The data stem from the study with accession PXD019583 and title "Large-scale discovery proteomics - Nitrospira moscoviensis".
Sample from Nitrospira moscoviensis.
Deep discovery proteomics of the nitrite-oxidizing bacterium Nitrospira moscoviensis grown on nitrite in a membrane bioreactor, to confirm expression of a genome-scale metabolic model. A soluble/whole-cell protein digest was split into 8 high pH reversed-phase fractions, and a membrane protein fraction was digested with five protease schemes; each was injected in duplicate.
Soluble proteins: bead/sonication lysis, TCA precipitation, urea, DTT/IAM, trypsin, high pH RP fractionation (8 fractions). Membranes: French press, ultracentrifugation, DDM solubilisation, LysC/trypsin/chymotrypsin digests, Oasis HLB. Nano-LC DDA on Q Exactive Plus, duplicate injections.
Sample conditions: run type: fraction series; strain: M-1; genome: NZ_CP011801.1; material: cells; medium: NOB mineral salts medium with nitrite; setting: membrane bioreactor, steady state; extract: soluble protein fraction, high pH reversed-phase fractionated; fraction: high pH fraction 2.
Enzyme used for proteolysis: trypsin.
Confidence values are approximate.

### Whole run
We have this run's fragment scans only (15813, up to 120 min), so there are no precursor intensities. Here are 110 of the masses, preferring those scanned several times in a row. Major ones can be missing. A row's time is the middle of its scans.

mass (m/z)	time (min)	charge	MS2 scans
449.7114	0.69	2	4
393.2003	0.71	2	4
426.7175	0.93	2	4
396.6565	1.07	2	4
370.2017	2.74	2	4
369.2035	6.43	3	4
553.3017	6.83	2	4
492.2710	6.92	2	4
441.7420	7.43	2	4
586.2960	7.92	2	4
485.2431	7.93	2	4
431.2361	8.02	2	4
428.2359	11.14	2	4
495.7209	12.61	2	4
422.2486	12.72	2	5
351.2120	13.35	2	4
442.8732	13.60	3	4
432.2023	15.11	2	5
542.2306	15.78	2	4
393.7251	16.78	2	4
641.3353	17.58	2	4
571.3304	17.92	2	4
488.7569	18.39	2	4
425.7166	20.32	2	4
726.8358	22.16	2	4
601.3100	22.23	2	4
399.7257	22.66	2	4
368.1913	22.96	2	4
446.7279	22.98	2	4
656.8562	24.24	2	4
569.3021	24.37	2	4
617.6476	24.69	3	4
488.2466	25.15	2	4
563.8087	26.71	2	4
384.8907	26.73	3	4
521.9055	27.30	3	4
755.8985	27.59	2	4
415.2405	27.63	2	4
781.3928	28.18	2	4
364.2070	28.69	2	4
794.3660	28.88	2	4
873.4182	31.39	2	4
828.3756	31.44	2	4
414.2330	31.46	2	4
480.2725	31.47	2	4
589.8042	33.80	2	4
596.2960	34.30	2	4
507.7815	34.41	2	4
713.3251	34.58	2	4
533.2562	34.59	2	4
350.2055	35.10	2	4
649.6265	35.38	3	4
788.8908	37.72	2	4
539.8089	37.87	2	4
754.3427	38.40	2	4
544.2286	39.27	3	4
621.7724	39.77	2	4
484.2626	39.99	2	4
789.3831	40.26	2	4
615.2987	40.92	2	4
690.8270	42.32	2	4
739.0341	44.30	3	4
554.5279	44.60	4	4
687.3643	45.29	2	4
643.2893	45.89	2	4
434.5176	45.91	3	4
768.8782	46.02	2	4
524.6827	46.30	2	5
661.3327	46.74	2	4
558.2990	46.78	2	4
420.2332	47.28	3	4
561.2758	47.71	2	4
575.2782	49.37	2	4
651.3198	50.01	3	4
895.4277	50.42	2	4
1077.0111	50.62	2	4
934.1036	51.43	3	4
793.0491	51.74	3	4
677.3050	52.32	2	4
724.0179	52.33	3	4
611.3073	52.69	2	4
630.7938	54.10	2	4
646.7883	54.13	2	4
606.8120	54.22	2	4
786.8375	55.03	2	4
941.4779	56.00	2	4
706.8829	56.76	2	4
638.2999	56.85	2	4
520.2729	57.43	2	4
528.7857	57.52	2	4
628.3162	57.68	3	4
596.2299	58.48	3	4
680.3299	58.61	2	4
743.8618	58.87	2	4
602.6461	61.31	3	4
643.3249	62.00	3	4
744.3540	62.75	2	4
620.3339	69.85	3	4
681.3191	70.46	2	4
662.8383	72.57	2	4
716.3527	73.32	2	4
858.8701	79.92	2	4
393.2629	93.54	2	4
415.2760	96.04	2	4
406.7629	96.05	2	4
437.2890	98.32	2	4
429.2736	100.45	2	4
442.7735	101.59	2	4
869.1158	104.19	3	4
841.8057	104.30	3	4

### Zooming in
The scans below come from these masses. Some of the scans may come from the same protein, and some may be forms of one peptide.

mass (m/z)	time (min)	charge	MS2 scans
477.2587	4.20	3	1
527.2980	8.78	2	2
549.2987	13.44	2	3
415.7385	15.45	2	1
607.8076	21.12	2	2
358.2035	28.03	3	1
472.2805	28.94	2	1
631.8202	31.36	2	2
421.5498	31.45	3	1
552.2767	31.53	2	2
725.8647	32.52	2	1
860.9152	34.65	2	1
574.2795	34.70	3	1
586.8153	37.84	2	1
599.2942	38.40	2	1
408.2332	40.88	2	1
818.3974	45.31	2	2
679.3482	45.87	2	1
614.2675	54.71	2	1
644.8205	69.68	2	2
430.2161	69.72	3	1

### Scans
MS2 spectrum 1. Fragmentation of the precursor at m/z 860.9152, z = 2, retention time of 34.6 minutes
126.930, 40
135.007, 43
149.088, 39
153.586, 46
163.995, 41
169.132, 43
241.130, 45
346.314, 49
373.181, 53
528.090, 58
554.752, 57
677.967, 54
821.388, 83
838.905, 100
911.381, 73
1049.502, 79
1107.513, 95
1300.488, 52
Matches: {"TRDEGIVEGTTQGMAR": "60%"}
From: Cell shape-determining protein MreC (NITMOv2_0869, A0A0K2G8W5), if the peptide is right
Fragment ions:
821.39 → y8
1049.50 → y10
373.18 → b3
241.13 → b2-NH3

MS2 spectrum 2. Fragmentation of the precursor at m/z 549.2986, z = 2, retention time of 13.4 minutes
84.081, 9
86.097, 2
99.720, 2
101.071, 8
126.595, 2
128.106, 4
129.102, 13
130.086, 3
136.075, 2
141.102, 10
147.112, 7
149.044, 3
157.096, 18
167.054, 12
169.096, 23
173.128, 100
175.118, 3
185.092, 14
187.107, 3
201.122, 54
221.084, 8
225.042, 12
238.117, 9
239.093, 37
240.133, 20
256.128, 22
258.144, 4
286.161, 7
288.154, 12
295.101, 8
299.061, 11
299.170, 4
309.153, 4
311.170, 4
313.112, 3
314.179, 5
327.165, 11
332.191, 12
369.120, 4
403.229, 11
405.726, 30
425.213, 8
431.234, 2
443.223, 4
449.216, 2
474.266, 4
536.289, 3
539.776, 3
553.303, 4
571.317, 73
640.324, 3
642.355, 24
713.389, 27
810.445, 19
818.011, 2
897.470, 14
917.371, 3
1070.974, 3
Matches: {"TVSPAAPAAGQK": "99%"}
From: DNA polymerase III subunit gamma/tau (dnaX, A0A0K2G706)
Fragment ions:
147.11 → y1
332.19 → y3
403.23 → y4
474.27 → y5
571.32 → y6
286.16 → y6 2+
642.36 → y7
713.39 → y8
810.45 → y9
405.73 → y9 2+
897.47 → y10
201.12 → b2
288.15 → b3
129.10 → y1-H2O
130.09 → y1-NH3
258.14 → y2-NH3
314.18 → y3-H2O
173.13 → a2
141.10 → internal-PA-CO
157.10 → internal-SP-CO
169.10 → internal-PA
185.09 → internal-SP
187.11 → internal-VS
238.12 → internal-SPA-H2O
240.13 → internal-PAA
256.13 → internal-SPA
311.17 → internal-AAPA
327.17 → internal-SPAA
425.21 → internal-PAAGQ
84.08 → imm. K-NH3
101.07 → imm. Q

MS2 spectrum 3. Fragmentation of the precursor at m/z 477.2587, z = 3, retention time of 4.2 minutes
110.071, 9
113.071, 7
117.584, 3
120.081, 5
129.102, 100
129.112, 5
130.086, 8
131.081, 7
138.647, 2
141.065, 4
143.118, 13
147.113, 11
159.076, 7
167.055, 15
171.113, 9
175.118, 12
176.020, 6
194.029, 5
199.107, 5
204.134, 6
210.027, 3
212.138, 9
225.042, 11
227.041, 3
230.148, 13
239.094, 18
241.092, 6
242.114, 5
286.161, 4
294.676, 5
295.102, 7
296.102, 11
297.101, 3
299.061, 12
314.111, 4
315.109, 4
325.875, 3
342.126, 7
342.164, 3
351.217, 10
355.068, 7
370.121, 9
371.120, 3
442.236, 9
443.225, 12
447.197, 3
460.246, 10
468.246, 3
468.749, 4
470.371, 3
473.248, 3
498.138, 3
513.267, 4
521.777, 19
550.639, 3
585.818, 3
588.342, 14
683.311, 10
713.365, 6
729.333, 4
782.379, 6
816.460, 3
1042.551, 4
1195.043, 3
Matches: {"GTTKPEDLKQQGK": "99%"}
From: AsmA domain-containing protein (NITMOv2_0201, A0A0K2G6P0)
Fragment ions:
147.11 → y1
204.13 → y2
460.25 → y4
588.34 → y5
294.68 → y5 2+
351.22 → y6 2+
816.46 → y7
473.25 → y8 2+
1042.55 → y9
521.78 → y9 2+
585.82 → y10 2+
159.08 → b2
729.33 → b7
129.10 → y1-H2O
130.09 → y1-NH3
442.24 → y4-H2O
443.23 → y4-NH3
286.16 → y5-NH3 2+
513.27 → y9-NH3 2+
141.07 → b2-H2O
242.11 → b3-H2O
468.25 → b5-NH3
131.08 → a2
342.13 → internal-PED

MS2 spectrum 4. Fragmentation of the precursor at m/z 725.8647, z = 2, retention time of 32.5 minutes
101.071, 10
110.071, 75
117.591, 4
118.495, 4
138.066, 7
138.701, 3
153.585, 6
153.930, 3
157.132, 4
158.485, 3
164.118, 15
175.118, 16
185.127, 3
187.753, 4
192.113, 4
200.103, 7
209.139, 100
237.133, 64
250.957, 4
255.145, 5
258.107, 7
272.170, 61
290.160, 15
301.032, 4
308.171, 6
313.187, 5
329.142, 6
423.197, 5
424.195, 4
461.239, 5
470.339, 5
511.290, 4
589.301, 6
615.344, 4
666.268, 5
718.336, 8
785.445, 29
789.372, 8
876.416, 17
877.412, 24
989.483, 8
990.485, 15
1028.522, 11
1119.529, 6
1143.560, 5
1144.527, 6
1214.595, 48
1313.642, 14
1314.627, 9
Matches: {"HVADQDGLTIEPR": "99%"}
From: DNA polymerase III subunit gamma/tau (dnaX, A0A0K2G706)
Fragment ions:
175.12 → y1
272.17 → y2
615.34 → y5
785.45 → y7
1143.56 → y10
1214.60 → y11
237.13 → b2
308.17 → b3
423.20 → b4
255.15 → y2-NH3
290.16 → b3-H2O
209.14 → a2
101.07 → imm. Q
110.07 → imm. H

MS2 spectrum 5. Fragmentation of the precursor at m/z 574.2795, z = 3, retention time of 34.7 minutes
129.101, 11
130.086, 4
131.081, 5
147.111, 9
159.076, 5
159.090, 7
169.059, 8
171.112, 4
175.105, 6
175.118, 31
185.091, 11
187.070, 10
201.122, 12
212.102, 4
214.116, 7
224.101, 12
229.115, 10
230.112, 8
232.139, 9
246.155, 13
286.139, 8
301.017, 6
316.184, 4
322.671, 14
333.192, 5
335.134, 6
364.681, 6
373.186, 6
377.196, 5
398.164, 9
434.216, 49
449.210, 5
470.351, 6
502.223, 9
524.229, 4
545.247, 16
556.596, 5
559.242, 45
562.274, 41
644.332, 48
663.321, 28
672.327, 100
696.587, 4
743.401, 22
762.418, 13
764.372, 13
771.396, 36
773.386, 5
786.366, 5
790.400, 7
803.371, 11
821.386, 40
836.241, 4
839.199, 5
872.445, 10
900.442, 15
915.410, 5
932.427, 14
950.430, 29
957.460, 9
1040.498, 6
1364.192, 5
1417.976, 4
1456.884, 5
Matches: {"TRDEGIVEGTTQGMAR": "99%"}
From: Cell shape-determining protein MreC (NITMOv2_0869, A0A0K2G8W5)
Fragment ions:
175.12 → y1
246.16 → y2
377.20 → y3
434.22 → y4
562.27 → y5
663.32 → y6
764.37 → y7
821.39 → y8
950.43 → y9
502.22 → b4
559.24 → b5
672.33 → b6
771.40 → b7
900.44 → b8
957.46 → b9
545.25 → y5-NH3
803.37 → y8-H2O
932.43 → y9-H2O
1040.50 → b10-H2O
644.33 → a6
743.40 → a7
872.45 → a8
131.08 → internal-GT-CO
159.08 → internal-GT
169.06 → internal-EG-H2O
171.11 → internal-GI
187.07 → internal-EG
201.12 → internal-VE-CO
212.10 → internal-TQ-H2O
229.12 → internal-VE
230.11 → internal-TQ
286.14 → internal-VEG

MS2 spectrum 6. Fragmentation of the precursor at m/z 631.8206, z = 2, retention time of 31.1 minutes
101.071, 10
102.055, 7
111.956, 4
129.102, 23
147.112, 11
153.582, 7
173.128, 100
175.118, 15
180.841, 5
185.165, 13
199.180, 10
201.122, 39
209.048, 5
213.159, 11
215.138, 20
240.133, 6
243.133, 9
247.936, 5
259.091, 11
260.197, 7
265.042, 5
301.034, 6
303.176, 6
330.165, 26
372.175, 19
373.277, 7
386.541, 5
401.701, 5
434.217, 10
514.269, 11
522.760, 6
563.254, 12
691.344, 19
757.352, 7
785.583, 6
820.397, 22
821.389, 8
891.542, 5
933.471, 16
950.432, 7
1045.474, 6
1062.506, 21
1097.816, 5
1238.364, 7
Matches: {"SIEIEKEMQR": "99%"}
From: Cation efflux system protein CzcA (czcA, A0A0K2GDU9)
Fragment ions:
175.12 → y1
303.18 → y2
434.22 → y3
563.25 → y4
691.34 → y5
820.40 → y6
933.47 → y7
1062.51 → y8
201.12 → b2
330.17 → b3
401.70 → y6-H2O 2+
1045.47 → y8-NH3
522.76 → y8-H2O 2+
173.13 → a2
215.14 → internal-IE-CO
243.13 → internal-IE
372.18 → internal-EIE
101.07 → imm. Q
102.06 → imm. E

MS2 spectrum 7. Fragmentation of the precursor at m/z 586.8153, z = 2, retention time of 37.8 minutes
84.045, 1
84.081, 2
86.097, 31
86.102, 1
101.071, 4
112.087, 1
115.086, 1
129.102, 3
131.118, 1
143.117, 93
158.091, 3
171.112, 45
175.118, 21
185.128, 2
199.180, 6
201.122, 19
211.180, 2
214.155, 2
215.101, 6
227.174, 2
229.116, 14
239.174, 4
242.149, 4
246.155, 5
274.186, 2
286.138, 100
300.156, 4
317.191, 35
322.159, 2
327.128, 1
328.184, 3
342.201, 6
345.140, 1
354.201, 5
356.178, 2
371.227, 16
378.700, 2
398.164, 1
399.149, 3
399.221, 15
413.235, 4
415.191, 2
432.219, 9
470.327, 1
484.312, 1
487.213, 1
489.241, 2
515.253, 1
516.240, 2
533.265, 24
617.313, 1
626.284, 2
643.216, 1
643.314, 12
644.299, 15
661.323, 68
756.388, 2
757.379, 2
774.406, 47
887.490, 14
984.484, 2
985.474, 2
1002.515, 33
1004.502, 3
Matches: {"AVDLIQTDAAR": "99%"}
From: Chromosome partition protein Smc (smc, A0A0K2G869)
Fragment ions:
175.12 → y1
246.16 → y2
317.19 → y3
432.22 → y4
533.27 → y5
661.32 → y6
774.41 → y7
887.49 → y8
1002.52 → y9
171.11 → b2
286.14 → b3
399.22 → b4
158.09 → y1-NH3
415.19 → y4-NH3
515.25 → y5-H2O
516.24 → y5-NH3
643.31 → y6-H2O
644.30 → y6-NH3
322.16 → y6-H2O 2+
757.38 → y7-NH3
378.70 → y7-H2O 2+
143.12 → a2
371.23 → a4
199.18 → internal-LI-CO
201.12 → internal-DL-CO
214.16 → internal-IQ-CO
215.10 → internal-VD
227.17 → internal-LI
229.12 → internal-DL
242.15 → internal-IQ
327.13 → internal-QTD-H2O
328.18 → internal-VDL
342.20 → internal-DLI
345.14 → internal-QTD
84.05 → imm. Q-NH3
86.10 → imm. L/I
101.07 → imm. Q
112.09 → imm. R-NH3

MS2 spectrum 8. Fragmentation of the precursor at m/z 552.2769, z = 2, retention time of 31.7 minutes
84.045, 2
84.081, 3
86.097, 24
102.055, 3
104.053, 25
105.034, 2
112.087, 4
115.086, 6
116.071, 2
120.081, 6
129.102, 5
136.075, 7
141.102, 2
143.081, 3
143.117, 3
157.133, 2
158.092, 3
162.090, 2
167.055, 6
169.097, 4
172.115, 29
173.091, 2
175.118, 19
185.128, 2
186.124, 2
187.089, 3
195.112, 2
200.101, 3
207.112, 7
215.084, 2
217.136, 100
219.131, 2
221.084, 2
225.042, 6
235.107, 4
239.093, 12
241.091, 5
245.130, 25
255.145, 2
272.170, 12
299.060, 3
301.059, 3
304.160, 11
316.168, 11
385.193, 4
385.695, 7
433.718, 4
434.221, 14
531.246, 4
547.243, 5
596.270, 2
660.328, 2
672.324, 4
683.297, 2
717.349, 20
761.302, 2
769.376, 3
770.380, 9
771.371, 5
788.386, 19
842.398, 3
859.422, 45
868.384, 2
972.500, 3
Matches: {"MIAAGLNEER": "99%"}
From: Cobalt-precorrin-8X methylmutase (cbiC, A0A0K2GAX8)
Fragment ions:
175.12 → y1
304.16 → y2
547.24 → y4
660.33 → y5
717.35 → y6
788.39 → y7
859.42 → y8
972.50 → y9
245.13 → b2
316.17 → b3
158.09 → y1-NH3
770.38 → y7-H2O
385.70 → y7-H2O 2+
842.40 → y8-NH3
217.14 → a2
115.09 → internal-AA-CO
143.08 → internal-AA
157.13 → internal-IA-CO
185.13 → internal-IA
200.10 → internal-AAG
84.05 → imm. E-H2O
86.10 → imm. L/I
102.06 → imm. E
104.05 → imm. M
112.09 → imm. R-NH3

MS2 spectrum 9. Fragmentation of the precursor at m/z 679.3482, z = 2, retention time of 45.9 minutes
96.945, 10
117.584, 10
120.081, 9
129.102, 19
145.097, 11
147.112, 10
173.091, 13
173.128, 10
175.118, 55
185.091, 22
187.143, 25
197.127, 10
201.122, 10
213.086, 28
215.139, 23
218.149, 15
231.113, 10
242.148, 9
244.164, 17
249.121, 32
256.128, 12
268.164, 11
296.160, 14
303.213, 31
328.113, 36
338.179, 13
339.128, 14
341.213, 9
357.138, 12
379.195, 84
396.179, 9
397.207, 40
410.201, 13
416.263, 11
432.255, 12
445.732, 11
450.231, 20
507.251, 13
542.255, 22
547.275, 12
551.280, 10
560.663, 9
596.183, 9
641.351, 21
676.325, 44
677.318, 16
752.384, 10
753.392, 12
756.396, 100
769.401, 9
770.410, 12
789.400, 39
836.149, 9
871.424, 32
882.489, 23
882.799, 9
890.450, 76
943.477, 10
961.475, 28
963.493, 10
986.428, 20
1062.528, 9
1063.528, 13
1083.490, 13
Matches: {"(pyro)-QALTATLEDEKR": "99%"}
From: Chromosome partition protein Smc (smc, A0A0K2G869)
Fragment ions:
175.12 → y1
303.21 → y2
432.26 → y3
547.28 → y4
676.33 → y5
789.40 → y6
890.45 → y7
445.73 → y7 2+
1062.53 → y9
296.16 → b3
397.21 → b4
943.48 → y8-H2O
379.20 → b4-H2O
450.23 → b5-H2O
551.28 → b6-H2O
268.16 → a3

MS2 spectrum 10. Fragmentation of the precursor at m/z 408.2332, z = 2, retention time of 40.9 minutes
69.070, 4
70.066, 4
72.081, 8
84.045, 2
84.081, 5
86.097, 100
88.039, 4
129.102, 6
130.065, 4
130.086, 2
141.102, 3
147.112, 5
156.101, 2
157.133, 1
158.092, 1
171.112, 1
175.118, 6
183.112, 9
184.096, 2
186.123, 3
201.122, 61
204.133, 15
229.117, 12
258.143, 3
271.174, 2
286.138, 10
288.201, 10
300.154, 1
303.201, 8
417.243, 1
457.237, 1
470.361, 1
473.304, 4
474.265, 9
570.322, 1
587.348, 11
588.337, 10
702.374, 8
Matches: {"IDIGEIR": "99%"}
From: AsmA domain-containing protein (NITMOv2_0201, A0A0K2G6P0)
Fragment ions:
175.12 → y1
288.20 → y2
417.24 → y3
474.27 → y4
587.35 → y5
702.37 → y6
229.12 → b2
158.09 → y1-NH3
271.17 → y2-NH3
457.24 → y4-NH3
570.32 → y5-NH3
201.12 → a2
171.11 → internal-IG
286.14 → internal-DIG
300.15 → internal-IGE
84.05 → imm. E-H2O
86.10 → imm. L/I
88.04 → imm. D

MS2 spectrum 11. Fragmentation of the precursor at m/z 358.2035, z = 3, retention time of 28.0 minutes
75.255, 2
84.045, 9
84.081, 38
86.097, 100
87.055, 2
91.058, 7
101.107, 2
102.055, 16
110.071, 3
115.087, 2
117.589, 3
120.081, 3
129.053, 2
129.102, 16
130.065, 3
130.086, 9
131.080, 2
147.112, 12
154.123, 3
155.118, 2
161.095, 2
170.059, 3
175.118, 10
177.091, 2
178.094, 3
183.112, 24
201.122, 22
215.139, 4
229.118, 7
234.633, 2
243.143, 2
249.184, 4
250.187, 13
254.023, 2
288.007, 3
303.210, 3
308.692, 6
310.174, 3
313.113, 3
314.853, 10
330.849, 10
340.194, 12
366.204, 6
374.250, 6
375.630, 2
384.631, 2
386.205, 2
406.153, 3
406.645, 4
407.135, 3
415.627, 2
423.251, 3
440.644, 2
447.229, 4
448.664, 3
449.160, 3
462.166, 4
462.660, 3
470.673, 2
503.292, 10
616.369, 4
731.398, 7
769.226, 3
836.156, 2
Matches: {"EVLDLEAKR": "99%"}
From: Chromosome partition protein Smc (smc, A0A0K2G869)
Fragment ions:
175.12 → y1
303.21 → y2
374.25 → y3
503.29 → y4
616.37 → y5
308.69 → y5 2+
731.40 → y6
366.20 → y6 2+
229.12 → b2
243.14 → y4-H2O 2+
102.06 → a1
201.12 → a2
84.05 → imm. E-H2O
84.08 → imm. K-NH3
86.10 → imm. L/I
101.11 → imm. K

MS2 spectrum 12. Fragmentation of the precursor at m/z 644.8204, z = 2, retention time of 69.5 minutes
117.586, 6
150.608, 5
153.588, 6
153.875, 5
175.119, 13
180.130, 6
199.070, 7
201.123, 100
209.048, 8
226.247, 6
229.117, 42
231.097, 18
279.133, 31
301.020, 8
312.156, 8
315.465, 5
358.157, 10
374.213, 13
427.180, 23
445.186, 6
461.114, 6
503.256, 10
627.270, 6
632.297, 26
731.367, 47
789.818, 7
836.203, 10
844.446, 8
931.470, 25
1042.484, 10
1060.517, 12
Matches: {"DIESIVEEAQR": "99%"}
From: Cation efflux system protein CzcA (czcA, A0A0K2GDU9)
Fragment ions:
175.12 → y1
374.21 → y3
503.26 → y4
632.30 → y5
731.37 → y6
844.45 → y7
931.47 → y8
1060.52 → y9
229.12 → b2
358.16 → b3
445.19 → b4
427.18 → b4-H2O
201.12 → a2

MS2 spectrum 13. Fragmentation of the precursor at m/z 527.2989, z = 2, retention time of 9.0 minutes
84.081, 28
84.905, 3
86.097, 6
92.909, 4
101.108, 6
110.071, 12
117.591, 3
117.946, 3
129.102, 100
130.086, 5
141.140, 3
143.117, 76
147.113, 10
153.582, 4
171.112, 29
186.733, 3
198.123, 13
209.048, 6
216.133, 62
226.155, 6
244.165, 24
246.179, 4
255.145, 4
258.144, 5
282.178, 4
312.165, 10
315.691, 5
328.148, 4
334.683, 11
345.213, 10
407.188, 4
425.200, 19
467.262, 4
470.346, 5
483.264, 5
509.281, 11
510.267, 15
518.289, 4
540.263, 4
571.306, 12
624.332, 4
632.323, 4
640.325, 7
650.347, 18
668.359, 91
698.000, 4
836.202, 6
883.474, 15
Matches: {"AVSKPPETPK": "99%"}
From: DNA polymerase III subunit gamma/tau (dnaX, A0A0K2G706)
Fragment ions:
147.11 → y1
244.17 → y2
345.21 → y3
571.31 → y5
668.36 → y6
334.68 → y6 2+
171.11 → b2
258.14 → b3
129.10 → y1-H2O
130.09 → y1-NH3
226.16 → y2-H2O
650.35 → y6-H2O
483.26 → y9-NH3 2+
143.12 → a2
518.29 → prec-H2O 2+
198.12 → internal-SK-H2O
216.13 → internal-SK
328.15 → internal-PET
425.20 → internal-PPET
84.08 → imm. K-NH3
101.11 → imm. K

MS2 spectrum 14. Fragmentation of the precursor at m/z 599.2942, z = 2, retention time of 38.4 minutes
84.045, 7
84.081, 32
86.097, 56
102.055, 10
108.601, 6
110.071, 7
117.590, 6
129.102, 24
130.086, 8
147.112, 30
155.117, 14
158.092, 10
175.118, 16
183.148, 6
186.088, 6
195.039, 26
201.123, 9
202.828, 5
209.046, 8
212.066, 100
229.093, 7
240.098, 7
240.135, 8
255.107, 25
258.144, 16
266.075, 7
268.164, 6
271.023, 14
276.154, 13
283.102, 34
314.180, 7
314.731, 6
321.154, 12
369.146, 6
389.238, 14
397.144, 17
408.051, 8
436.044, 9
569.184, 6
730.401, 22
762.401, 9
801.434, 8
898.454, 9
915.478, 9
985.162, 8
Matches: {"N(-nh3)NANAGGNILEK": "35%", "NN(-nh3)ANAGGNILEK": "35%"}
These differ only in where the modification sits.
From: Cation efflux system protein CzcA (czcA, A0A0K2GDU9), if the peptide is right
Fragment ions (top candidate):
147.11 → y1
276.15 → y2
389.24 → y3
730.40 → y7
801.43 → y8
915.48 → y9
212.07 → b2
283.10 → b3
397.14 → b4
129.10 → y1-H2O
130.09 → y1-NH3
258.14 → y2-H2O
898.45 → y9-NH3
195.04 → b2-NH3
266.08 → b3-NH3
255.11 → a3
369.15 → a4
158.09 → internal-NA-CO
186.09 → internal-NA
229.09 → internal-GGN
84.05 → imm. E-H2O
84.08 → imm. K-NH3
86.10 → imm. L/I
102.06 → imm. E

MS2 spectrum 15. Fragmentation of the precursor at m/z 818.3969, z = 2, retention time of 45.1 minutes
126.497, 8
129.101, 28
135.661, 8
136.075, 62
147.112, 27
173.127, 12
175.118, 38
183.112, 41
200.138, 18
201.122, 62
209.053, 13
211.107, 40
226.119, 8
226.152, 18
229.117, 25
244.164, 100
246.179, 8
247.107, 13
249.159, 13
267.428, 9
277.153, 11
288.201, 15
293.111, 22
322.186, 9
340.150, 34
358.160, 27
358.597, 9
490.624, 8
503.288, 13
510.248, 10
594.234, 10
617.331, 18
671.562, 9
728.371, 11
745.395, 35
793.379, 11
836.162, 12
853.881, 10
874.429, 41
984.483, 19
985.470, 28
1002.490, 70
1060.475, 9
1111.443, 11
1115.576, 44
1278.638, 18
Matches: {"EVEYLQEQNSQLR": "99%"}
From: Cell shape-determining protein MreC (NITMOv2_0869, A0A0K2G8W5)
Fragment ions:
175.12 → y1
288.20 → y2
503.29 → y4
617.33 → y5
745.40 → y6
874.43 → y7
1002.49 → y8
1115.58 → y9
1278.64 → y10
229.12 → b2
358.16 → b3
728.37 → y6-NH3
984.48 → y8-H2O
985.47 → y8-NH3
211.11 → b2-H2O
340.15 → b3-H2O
201.12 → a2
249.16 → internal-YL-CO
277.15 → internal-YL
293.11 → internal-EY
136.08 → imm. Y

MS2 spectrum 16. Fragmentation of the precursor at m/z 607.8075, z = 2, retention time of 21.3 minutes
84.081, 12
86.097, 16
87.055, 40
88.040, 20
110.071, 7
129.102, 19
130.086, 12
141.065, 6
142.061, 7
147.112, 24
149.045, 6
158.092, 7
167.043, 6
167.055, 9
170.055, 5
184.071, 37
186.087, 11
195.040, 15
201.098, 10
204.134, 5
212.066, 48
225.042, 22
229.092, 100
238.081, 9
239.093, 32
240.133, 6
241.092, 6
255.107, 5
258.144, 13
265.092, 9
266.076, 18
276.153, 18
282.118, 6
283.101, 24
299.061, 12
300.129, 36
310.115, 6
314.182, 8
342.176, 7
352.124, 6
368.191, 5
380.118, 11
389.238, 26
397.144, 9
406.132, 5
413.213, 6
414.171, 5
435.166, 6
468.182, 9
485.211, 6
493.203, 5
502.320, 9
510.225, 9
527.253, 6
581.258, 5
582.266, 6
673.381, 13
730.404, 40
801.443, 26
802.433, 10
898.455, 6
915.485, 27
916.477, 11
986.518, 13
Matches: {"NNANAGGNILEK": "99%"}
From: Cation efflux system protein CzcA (czcA, A0A0K2GDU9)
Fragment ions:
147.11 → y1
276.15 → y2
389.24 → y3
502.32 → y4
673.38 → y6
730.40 → y7
801.44 → y8
915.49 → y9
986.52 → y10
229.09 → b2
300.13 → b3
414.17 → b4
485.21 → b5
129.10 → y1-H2O
130.09 → y1-NH3
258.14 → y2-H2O
898.46 → y9-NH3
212.07 → b2-NH3
282.12 → b3-H2O
283.10 → b3-NH3
397.14 → b4-NH3
468.18 → b5-NH3
87.06 → a1
201.10 → a2
158.09 → internal-NA-CO
186.09 → internal-NA
342.18 → internal-GGNI
84.08 → imm. K-NH3
86.10 → imm. L/I

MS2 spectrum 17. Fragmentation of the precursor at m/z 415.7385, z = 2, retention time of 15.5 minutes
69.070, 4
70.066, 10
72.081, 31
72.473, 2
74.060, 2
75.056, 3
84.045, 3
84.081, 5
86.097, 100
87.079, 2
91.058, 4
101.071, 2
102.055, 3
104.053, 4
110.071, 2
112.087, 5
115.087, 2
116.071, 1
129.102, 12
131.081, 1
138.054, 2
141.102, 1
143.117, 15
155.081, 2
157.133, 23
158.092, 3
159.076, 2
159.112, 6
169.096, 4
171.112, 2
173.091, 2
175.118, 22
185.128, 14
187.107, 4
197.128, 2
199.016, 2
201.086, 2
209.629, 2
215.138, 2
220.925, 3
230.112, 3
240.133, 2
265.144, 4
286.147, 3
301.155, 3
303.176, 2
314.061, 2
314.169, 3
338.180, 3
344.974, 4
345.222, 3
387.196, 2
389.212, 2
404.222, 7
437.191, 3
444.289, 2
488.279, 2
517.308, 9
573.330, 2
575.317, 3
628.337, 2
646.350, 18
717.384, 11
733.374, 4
Matches: {"IAEITQR": "99%"}
From: Chromosome partition protein Smc (smc, A0A0K2G869)
Fragment ions:
175.12 → y1
303.18 → y2
404.22 → y3
517.31 → y4
646.35 → y5
717.38 → y6
185.13 → b2
314.17 → b3
158.09 → y1-NH3
286.15 → y2-NH3
387.20 → y3-NH3
628.34 → y5-H2O
157.13 → a2
173.09 → internal-AE-CO
197.13 → internal-IT-H2O
201.09 → internal-AE
215.14 → internal-IT
230.11 → internal-TQ
74.06 → imm. T
84.05 → imm. E-H2O
86.10 → imm. L/I
101.07 → imm. Q
102.06 → imm. E
112.09 → imm. R-NH3

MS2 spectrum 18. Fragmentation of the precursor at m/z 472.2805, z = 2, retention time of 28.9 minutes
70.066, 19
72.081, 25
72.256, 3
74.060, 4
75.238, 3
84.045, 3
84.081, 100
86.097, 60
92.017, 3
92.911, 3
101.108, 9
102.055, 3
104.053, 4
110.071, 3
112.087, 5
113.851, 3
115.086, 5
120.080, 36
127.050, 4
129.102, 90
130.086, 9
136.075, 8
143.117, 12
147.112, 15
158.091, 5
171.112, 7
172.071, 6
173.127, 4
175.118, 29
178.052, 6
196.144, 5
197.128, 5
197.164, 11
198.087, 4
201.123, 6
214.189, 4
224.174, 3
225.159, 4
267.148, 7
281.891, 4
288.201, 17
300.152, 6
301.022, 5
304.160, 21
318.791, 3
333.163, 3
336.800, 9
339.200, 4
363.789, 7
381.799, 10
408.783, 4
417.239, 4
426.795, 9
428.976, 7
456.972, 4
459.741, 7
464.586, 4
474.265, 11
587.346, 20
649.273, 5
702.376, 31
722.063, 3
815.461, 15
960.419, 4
Against scan 10, the neutral mass is about 128.09 Da heavier. The peaks in common include scan 10's y1, y2, y3, y4, y5 and y6.
Matches: {"KIDIGEIR": "99%"}
From: AsmA domain-containing protein (NITMOv2_0201, A0A0K2G6P0)
Fragment ions:
175.12 → y1
288.20 → y2
417.24 → y3
474.27 → y4
587.35 → y5
702.38 → y6
815.46 → y7
158.09 → y1-NH3
224.17 → b2-H2O
225.16 → b2-NH3
339.20 → b3-H2O
101.11 → a1
214.19 → a2
300.15 → internal-IGE
84.05 → imm. E-H2O
84.08 → imm. K-NH3
86.10 → imm. L/I
102.06 → imm. E
112.09 → imm. R-NH3

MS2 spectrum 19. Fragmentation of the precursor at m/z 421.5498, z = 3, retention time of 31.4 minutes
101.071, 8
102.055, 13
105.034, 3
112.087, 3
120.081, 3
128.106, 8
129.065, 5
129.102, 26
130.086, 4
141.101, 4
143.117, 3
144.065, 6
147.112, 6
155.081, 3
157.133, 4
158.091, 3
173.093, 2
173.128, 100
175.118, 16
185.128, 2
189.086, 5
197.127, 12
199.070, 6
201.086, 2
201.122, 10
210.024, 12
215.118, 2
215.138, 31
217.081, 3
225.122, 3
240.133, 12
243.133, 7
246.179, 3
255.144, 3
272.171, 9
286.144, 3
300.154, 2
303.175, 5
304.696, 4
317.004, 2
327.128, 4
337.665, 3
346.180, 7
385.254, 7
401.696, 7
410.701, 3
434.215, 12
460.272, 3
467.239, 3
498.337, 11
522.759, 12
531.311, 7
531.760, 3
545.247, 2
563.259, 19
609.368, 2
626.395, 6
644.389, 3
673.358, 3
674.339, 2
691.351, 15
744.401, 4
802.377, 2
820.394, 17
The same neutral mass as scan 6, in a different charge state and at about the same time. The peaks in common include scan 6's b2, y1, y2, y3, y4, y5 and y6.
Matches: {"SIEIEKEMQR": "99%"}
From: Cation efflux system protein CzcA (czcA, A0A0K2GDU9)
Fragment ions:
175.12 → y1
303.18 → y2
434.22 → y3
563.26 → y4
691.35 → y5
346.18 → y5 2+
820.39 → y6
410.70 → y6 2+
467.24 → y7 2+
531.76 → y8 2+
201.12 → b2
158.09 → y1-NH3
545.25 → y4-H2O
337.67 → y5-NH3 2+
802.38 → y6-H2O
401.70 → y6-H2O 2+
522.76 → y8-H2O 2+
173.13 → a2
215.14 → internal-IE-CO
225.12 → internal-IE-H2O
243.13 → internal-IE
101.07 → imm. Q
102.06 → imm. E
112.09 → imm. R-NH3

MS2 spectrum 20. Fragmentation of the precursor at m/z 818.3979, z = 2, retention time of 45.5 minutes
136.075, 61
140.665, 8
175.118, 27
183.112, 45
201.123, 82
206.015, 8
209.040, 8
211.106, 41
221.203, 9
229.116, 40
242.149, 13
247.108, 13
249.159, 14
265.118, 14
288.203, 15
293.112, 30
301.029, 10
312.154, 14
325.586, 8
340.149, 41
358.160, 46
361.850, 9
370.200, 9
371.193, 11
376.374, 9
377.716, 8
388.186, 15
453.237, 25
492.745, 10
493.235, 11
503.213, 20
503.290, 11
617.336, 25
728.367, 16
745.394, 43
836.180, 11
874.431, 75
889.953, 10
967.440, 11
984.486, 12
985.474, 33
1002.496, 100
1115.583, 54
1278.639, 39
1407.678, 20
Same precursor as scan 15 and at about the same time. Shared peaks include that scan's y2, y4, y5, y6, y7, y8, y9 and y10.
Matches: {"EVEYLQEQNSQLR": "99%"}
From: Cell shape-determining protein MreC (NITMOv2_0869, A0A0K2G8W5)
Fragment ions:
175.12 → y1
288.20 → y2
503.29 → y4
617.34 → y5
745.39 → y6
874.43 → y7
1002.50 → y8
1115.58 → y9
1278.64 → y10
1407.68 → y11
229.12 → b2
358.16 → b3
728.37 → y6-NH3
984.49 → y8-H2O
985.47 → y8-NH3
492.75 → y8-H2O 2+
493.24 → y8-NH3 2+
211.11 → b2-H2O
340.15 → b3-H2O
503.21 → b4-H2O
201.12 → a2
242.15 → internal-LQ
265.12 → internal-EY-CO
293.11 → internal-EY
371.19 → internal-LQE
136.08 → imm. Y

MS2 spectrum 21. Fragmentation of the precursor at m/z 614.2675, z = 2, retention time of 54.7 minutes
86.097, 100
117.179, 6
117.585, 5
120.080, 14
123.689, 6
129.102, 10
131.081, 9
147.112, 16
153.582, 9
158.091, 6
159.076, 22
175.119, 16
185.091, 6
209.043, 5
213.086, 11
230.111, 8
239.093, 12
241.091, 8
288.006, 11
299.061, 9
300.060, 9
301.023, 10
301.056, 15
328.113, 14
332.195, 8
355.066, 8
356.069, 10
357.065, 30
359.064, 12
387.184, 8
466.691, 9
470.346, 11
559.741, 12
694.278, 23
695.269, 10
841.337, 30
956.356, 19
Matches: {"TGLDFGTDMDR": "90%"}
From: Uncharacterized protein (NITMOv2_2068, A0A0K2GC11)
Fragment ions:
175.12 → y1
694.28 → y6
841.34 → y7
956.36 → y8
159.08 → b2
387.18 → b4
158.09 → y1-NH3
131.08 → a2
86.10 → imm. L/I
120.08 → imm. F

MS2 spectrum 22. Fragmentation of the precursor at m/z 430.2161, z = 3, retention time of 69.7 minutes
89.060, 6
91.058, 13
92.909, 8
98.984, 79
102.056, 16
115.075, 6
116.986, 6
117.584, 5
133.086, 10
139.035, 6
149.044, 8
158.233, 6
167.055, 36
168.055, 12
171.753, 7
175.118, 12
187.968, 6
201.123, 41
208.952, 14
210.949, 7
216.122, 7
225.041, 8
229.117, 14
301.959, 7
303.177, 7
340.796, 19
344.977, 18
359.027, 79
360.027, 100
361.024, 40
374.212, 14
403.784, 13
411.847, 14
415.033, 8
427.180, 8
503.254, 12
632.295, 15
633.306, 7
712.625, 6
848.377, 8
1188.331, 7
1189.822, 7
Same neutral mass as scan 12, in a different charge state and at about the same time. Recurring here: that scan's b2, y1, y3, y4 and y5.
Matches: {"DIESIVEEAQR": "99%"}
From: Cation efflux system protein CzcA (czcA, A0A0K2GDU9)
Fragment ions:
175.12 → y1
303.18 → y2
374.21 → y3
503.25 → y4
632.30 → y5
229.12 → b2
427.18 → b4-H2O
201.12 → a2
102.06 → imm. E

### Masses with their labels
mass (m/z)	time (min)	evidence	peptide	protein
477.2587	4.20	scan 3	GTTKPEDLKQQGK	AsmA domain-containing protein (A0A0K2G6P0)
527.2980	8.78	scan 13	AVSKPPETPK	dnaX
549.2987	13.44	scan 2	TVSPAAPAAGQK	dnaX
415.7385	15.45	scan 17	IAEITQR	smc
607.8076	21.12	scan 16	NNANAGGNILEK	czcA
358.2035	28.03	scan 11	EVLDLEAKR	smc
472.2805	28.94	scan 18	KIDIGEIR	AsmA domain-containing protein (A0A0K2G6P0)
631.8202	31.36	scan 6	SIEIEKEMQR	czcA
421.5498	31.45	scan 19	SIEIEKEMQR	czcA
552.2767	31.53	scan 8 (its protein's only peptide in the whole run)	MIAAGLNEER	cbiC (rests on one peptide)
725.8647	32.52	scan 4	HVADQDGLTIEPR	dnaX
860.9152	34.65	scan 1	TRDEGIVEGTTQGMAR (uncertain)	Cell shape-determining protein MreC (A0A0K2G8W5), if the peptide is right
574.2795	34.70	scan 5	TRDEGIVEGTTQGMAR	Cell shape-determining protein MreC (A0A0K2G8W5)
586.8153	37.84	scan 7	AVDLIQTDAAR	smc
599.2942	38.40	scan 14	N(-nh3)NANAGGNILEK (only a guess)	czcA, if the peptide is right
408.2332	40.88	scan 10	IDIGEIR	AsmA domain-containing protein (A0A0K2G6P0)
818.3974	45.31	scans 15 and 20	EVEYLQEQNSQLR	Cell shape-determining protein MreC (A0A0K2G8W5)
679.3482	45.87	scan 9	(pyro)-QALTATLEDEKR	smc
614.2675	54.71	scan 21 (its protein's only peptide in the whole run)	TGLDFGTDMDR	Uncharacterized protein (A0A0K2GC11) (rests on one peptide)
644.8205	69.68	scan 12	DIESIVEEAQR	czcA
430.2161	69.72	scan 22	DIESIVEEAQR	czcA

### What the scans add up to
- Scans 2, 4 and 13: 3 peptides of DNA polymerase III subunit gamma/tau (dnaX, A0A0K2G706). These scans cover residues 189-201 and 413-434 of its 592 residues.
- Scans 3, 10 and 18: 3 peptides of AsmA domain-containing protein (NITMOv2_0201, A0A0K2G6P0). These scans cover residues 45-52 and 528-540 of its 549 residues.
- Scans 5, 15 and 20: 2 peptides of Cell shape-determining protein MreC (NITMOv2_0869, A0A0K2G8W5). These scans cover residues 86-98 and 191-206 of its 292 residues. Scan 1 may belong here too.
- Scans 6, 12, 16, 19 and 22: 3 peptides of Cation efflux system protein CzcA (czcA, A0A0K2GDU9). These scans cover residues 220-231, 584-593 and 832-842 of its 1055 residues. Scan 14 may belong here too.
- Scans 7, 9, 11 and 17: 4 peptides of Chromosome partition protein Smc (smc, A0A0K2G869). These scans cover residues 420-426, 617-627 and 695-715 of its 1228 residues.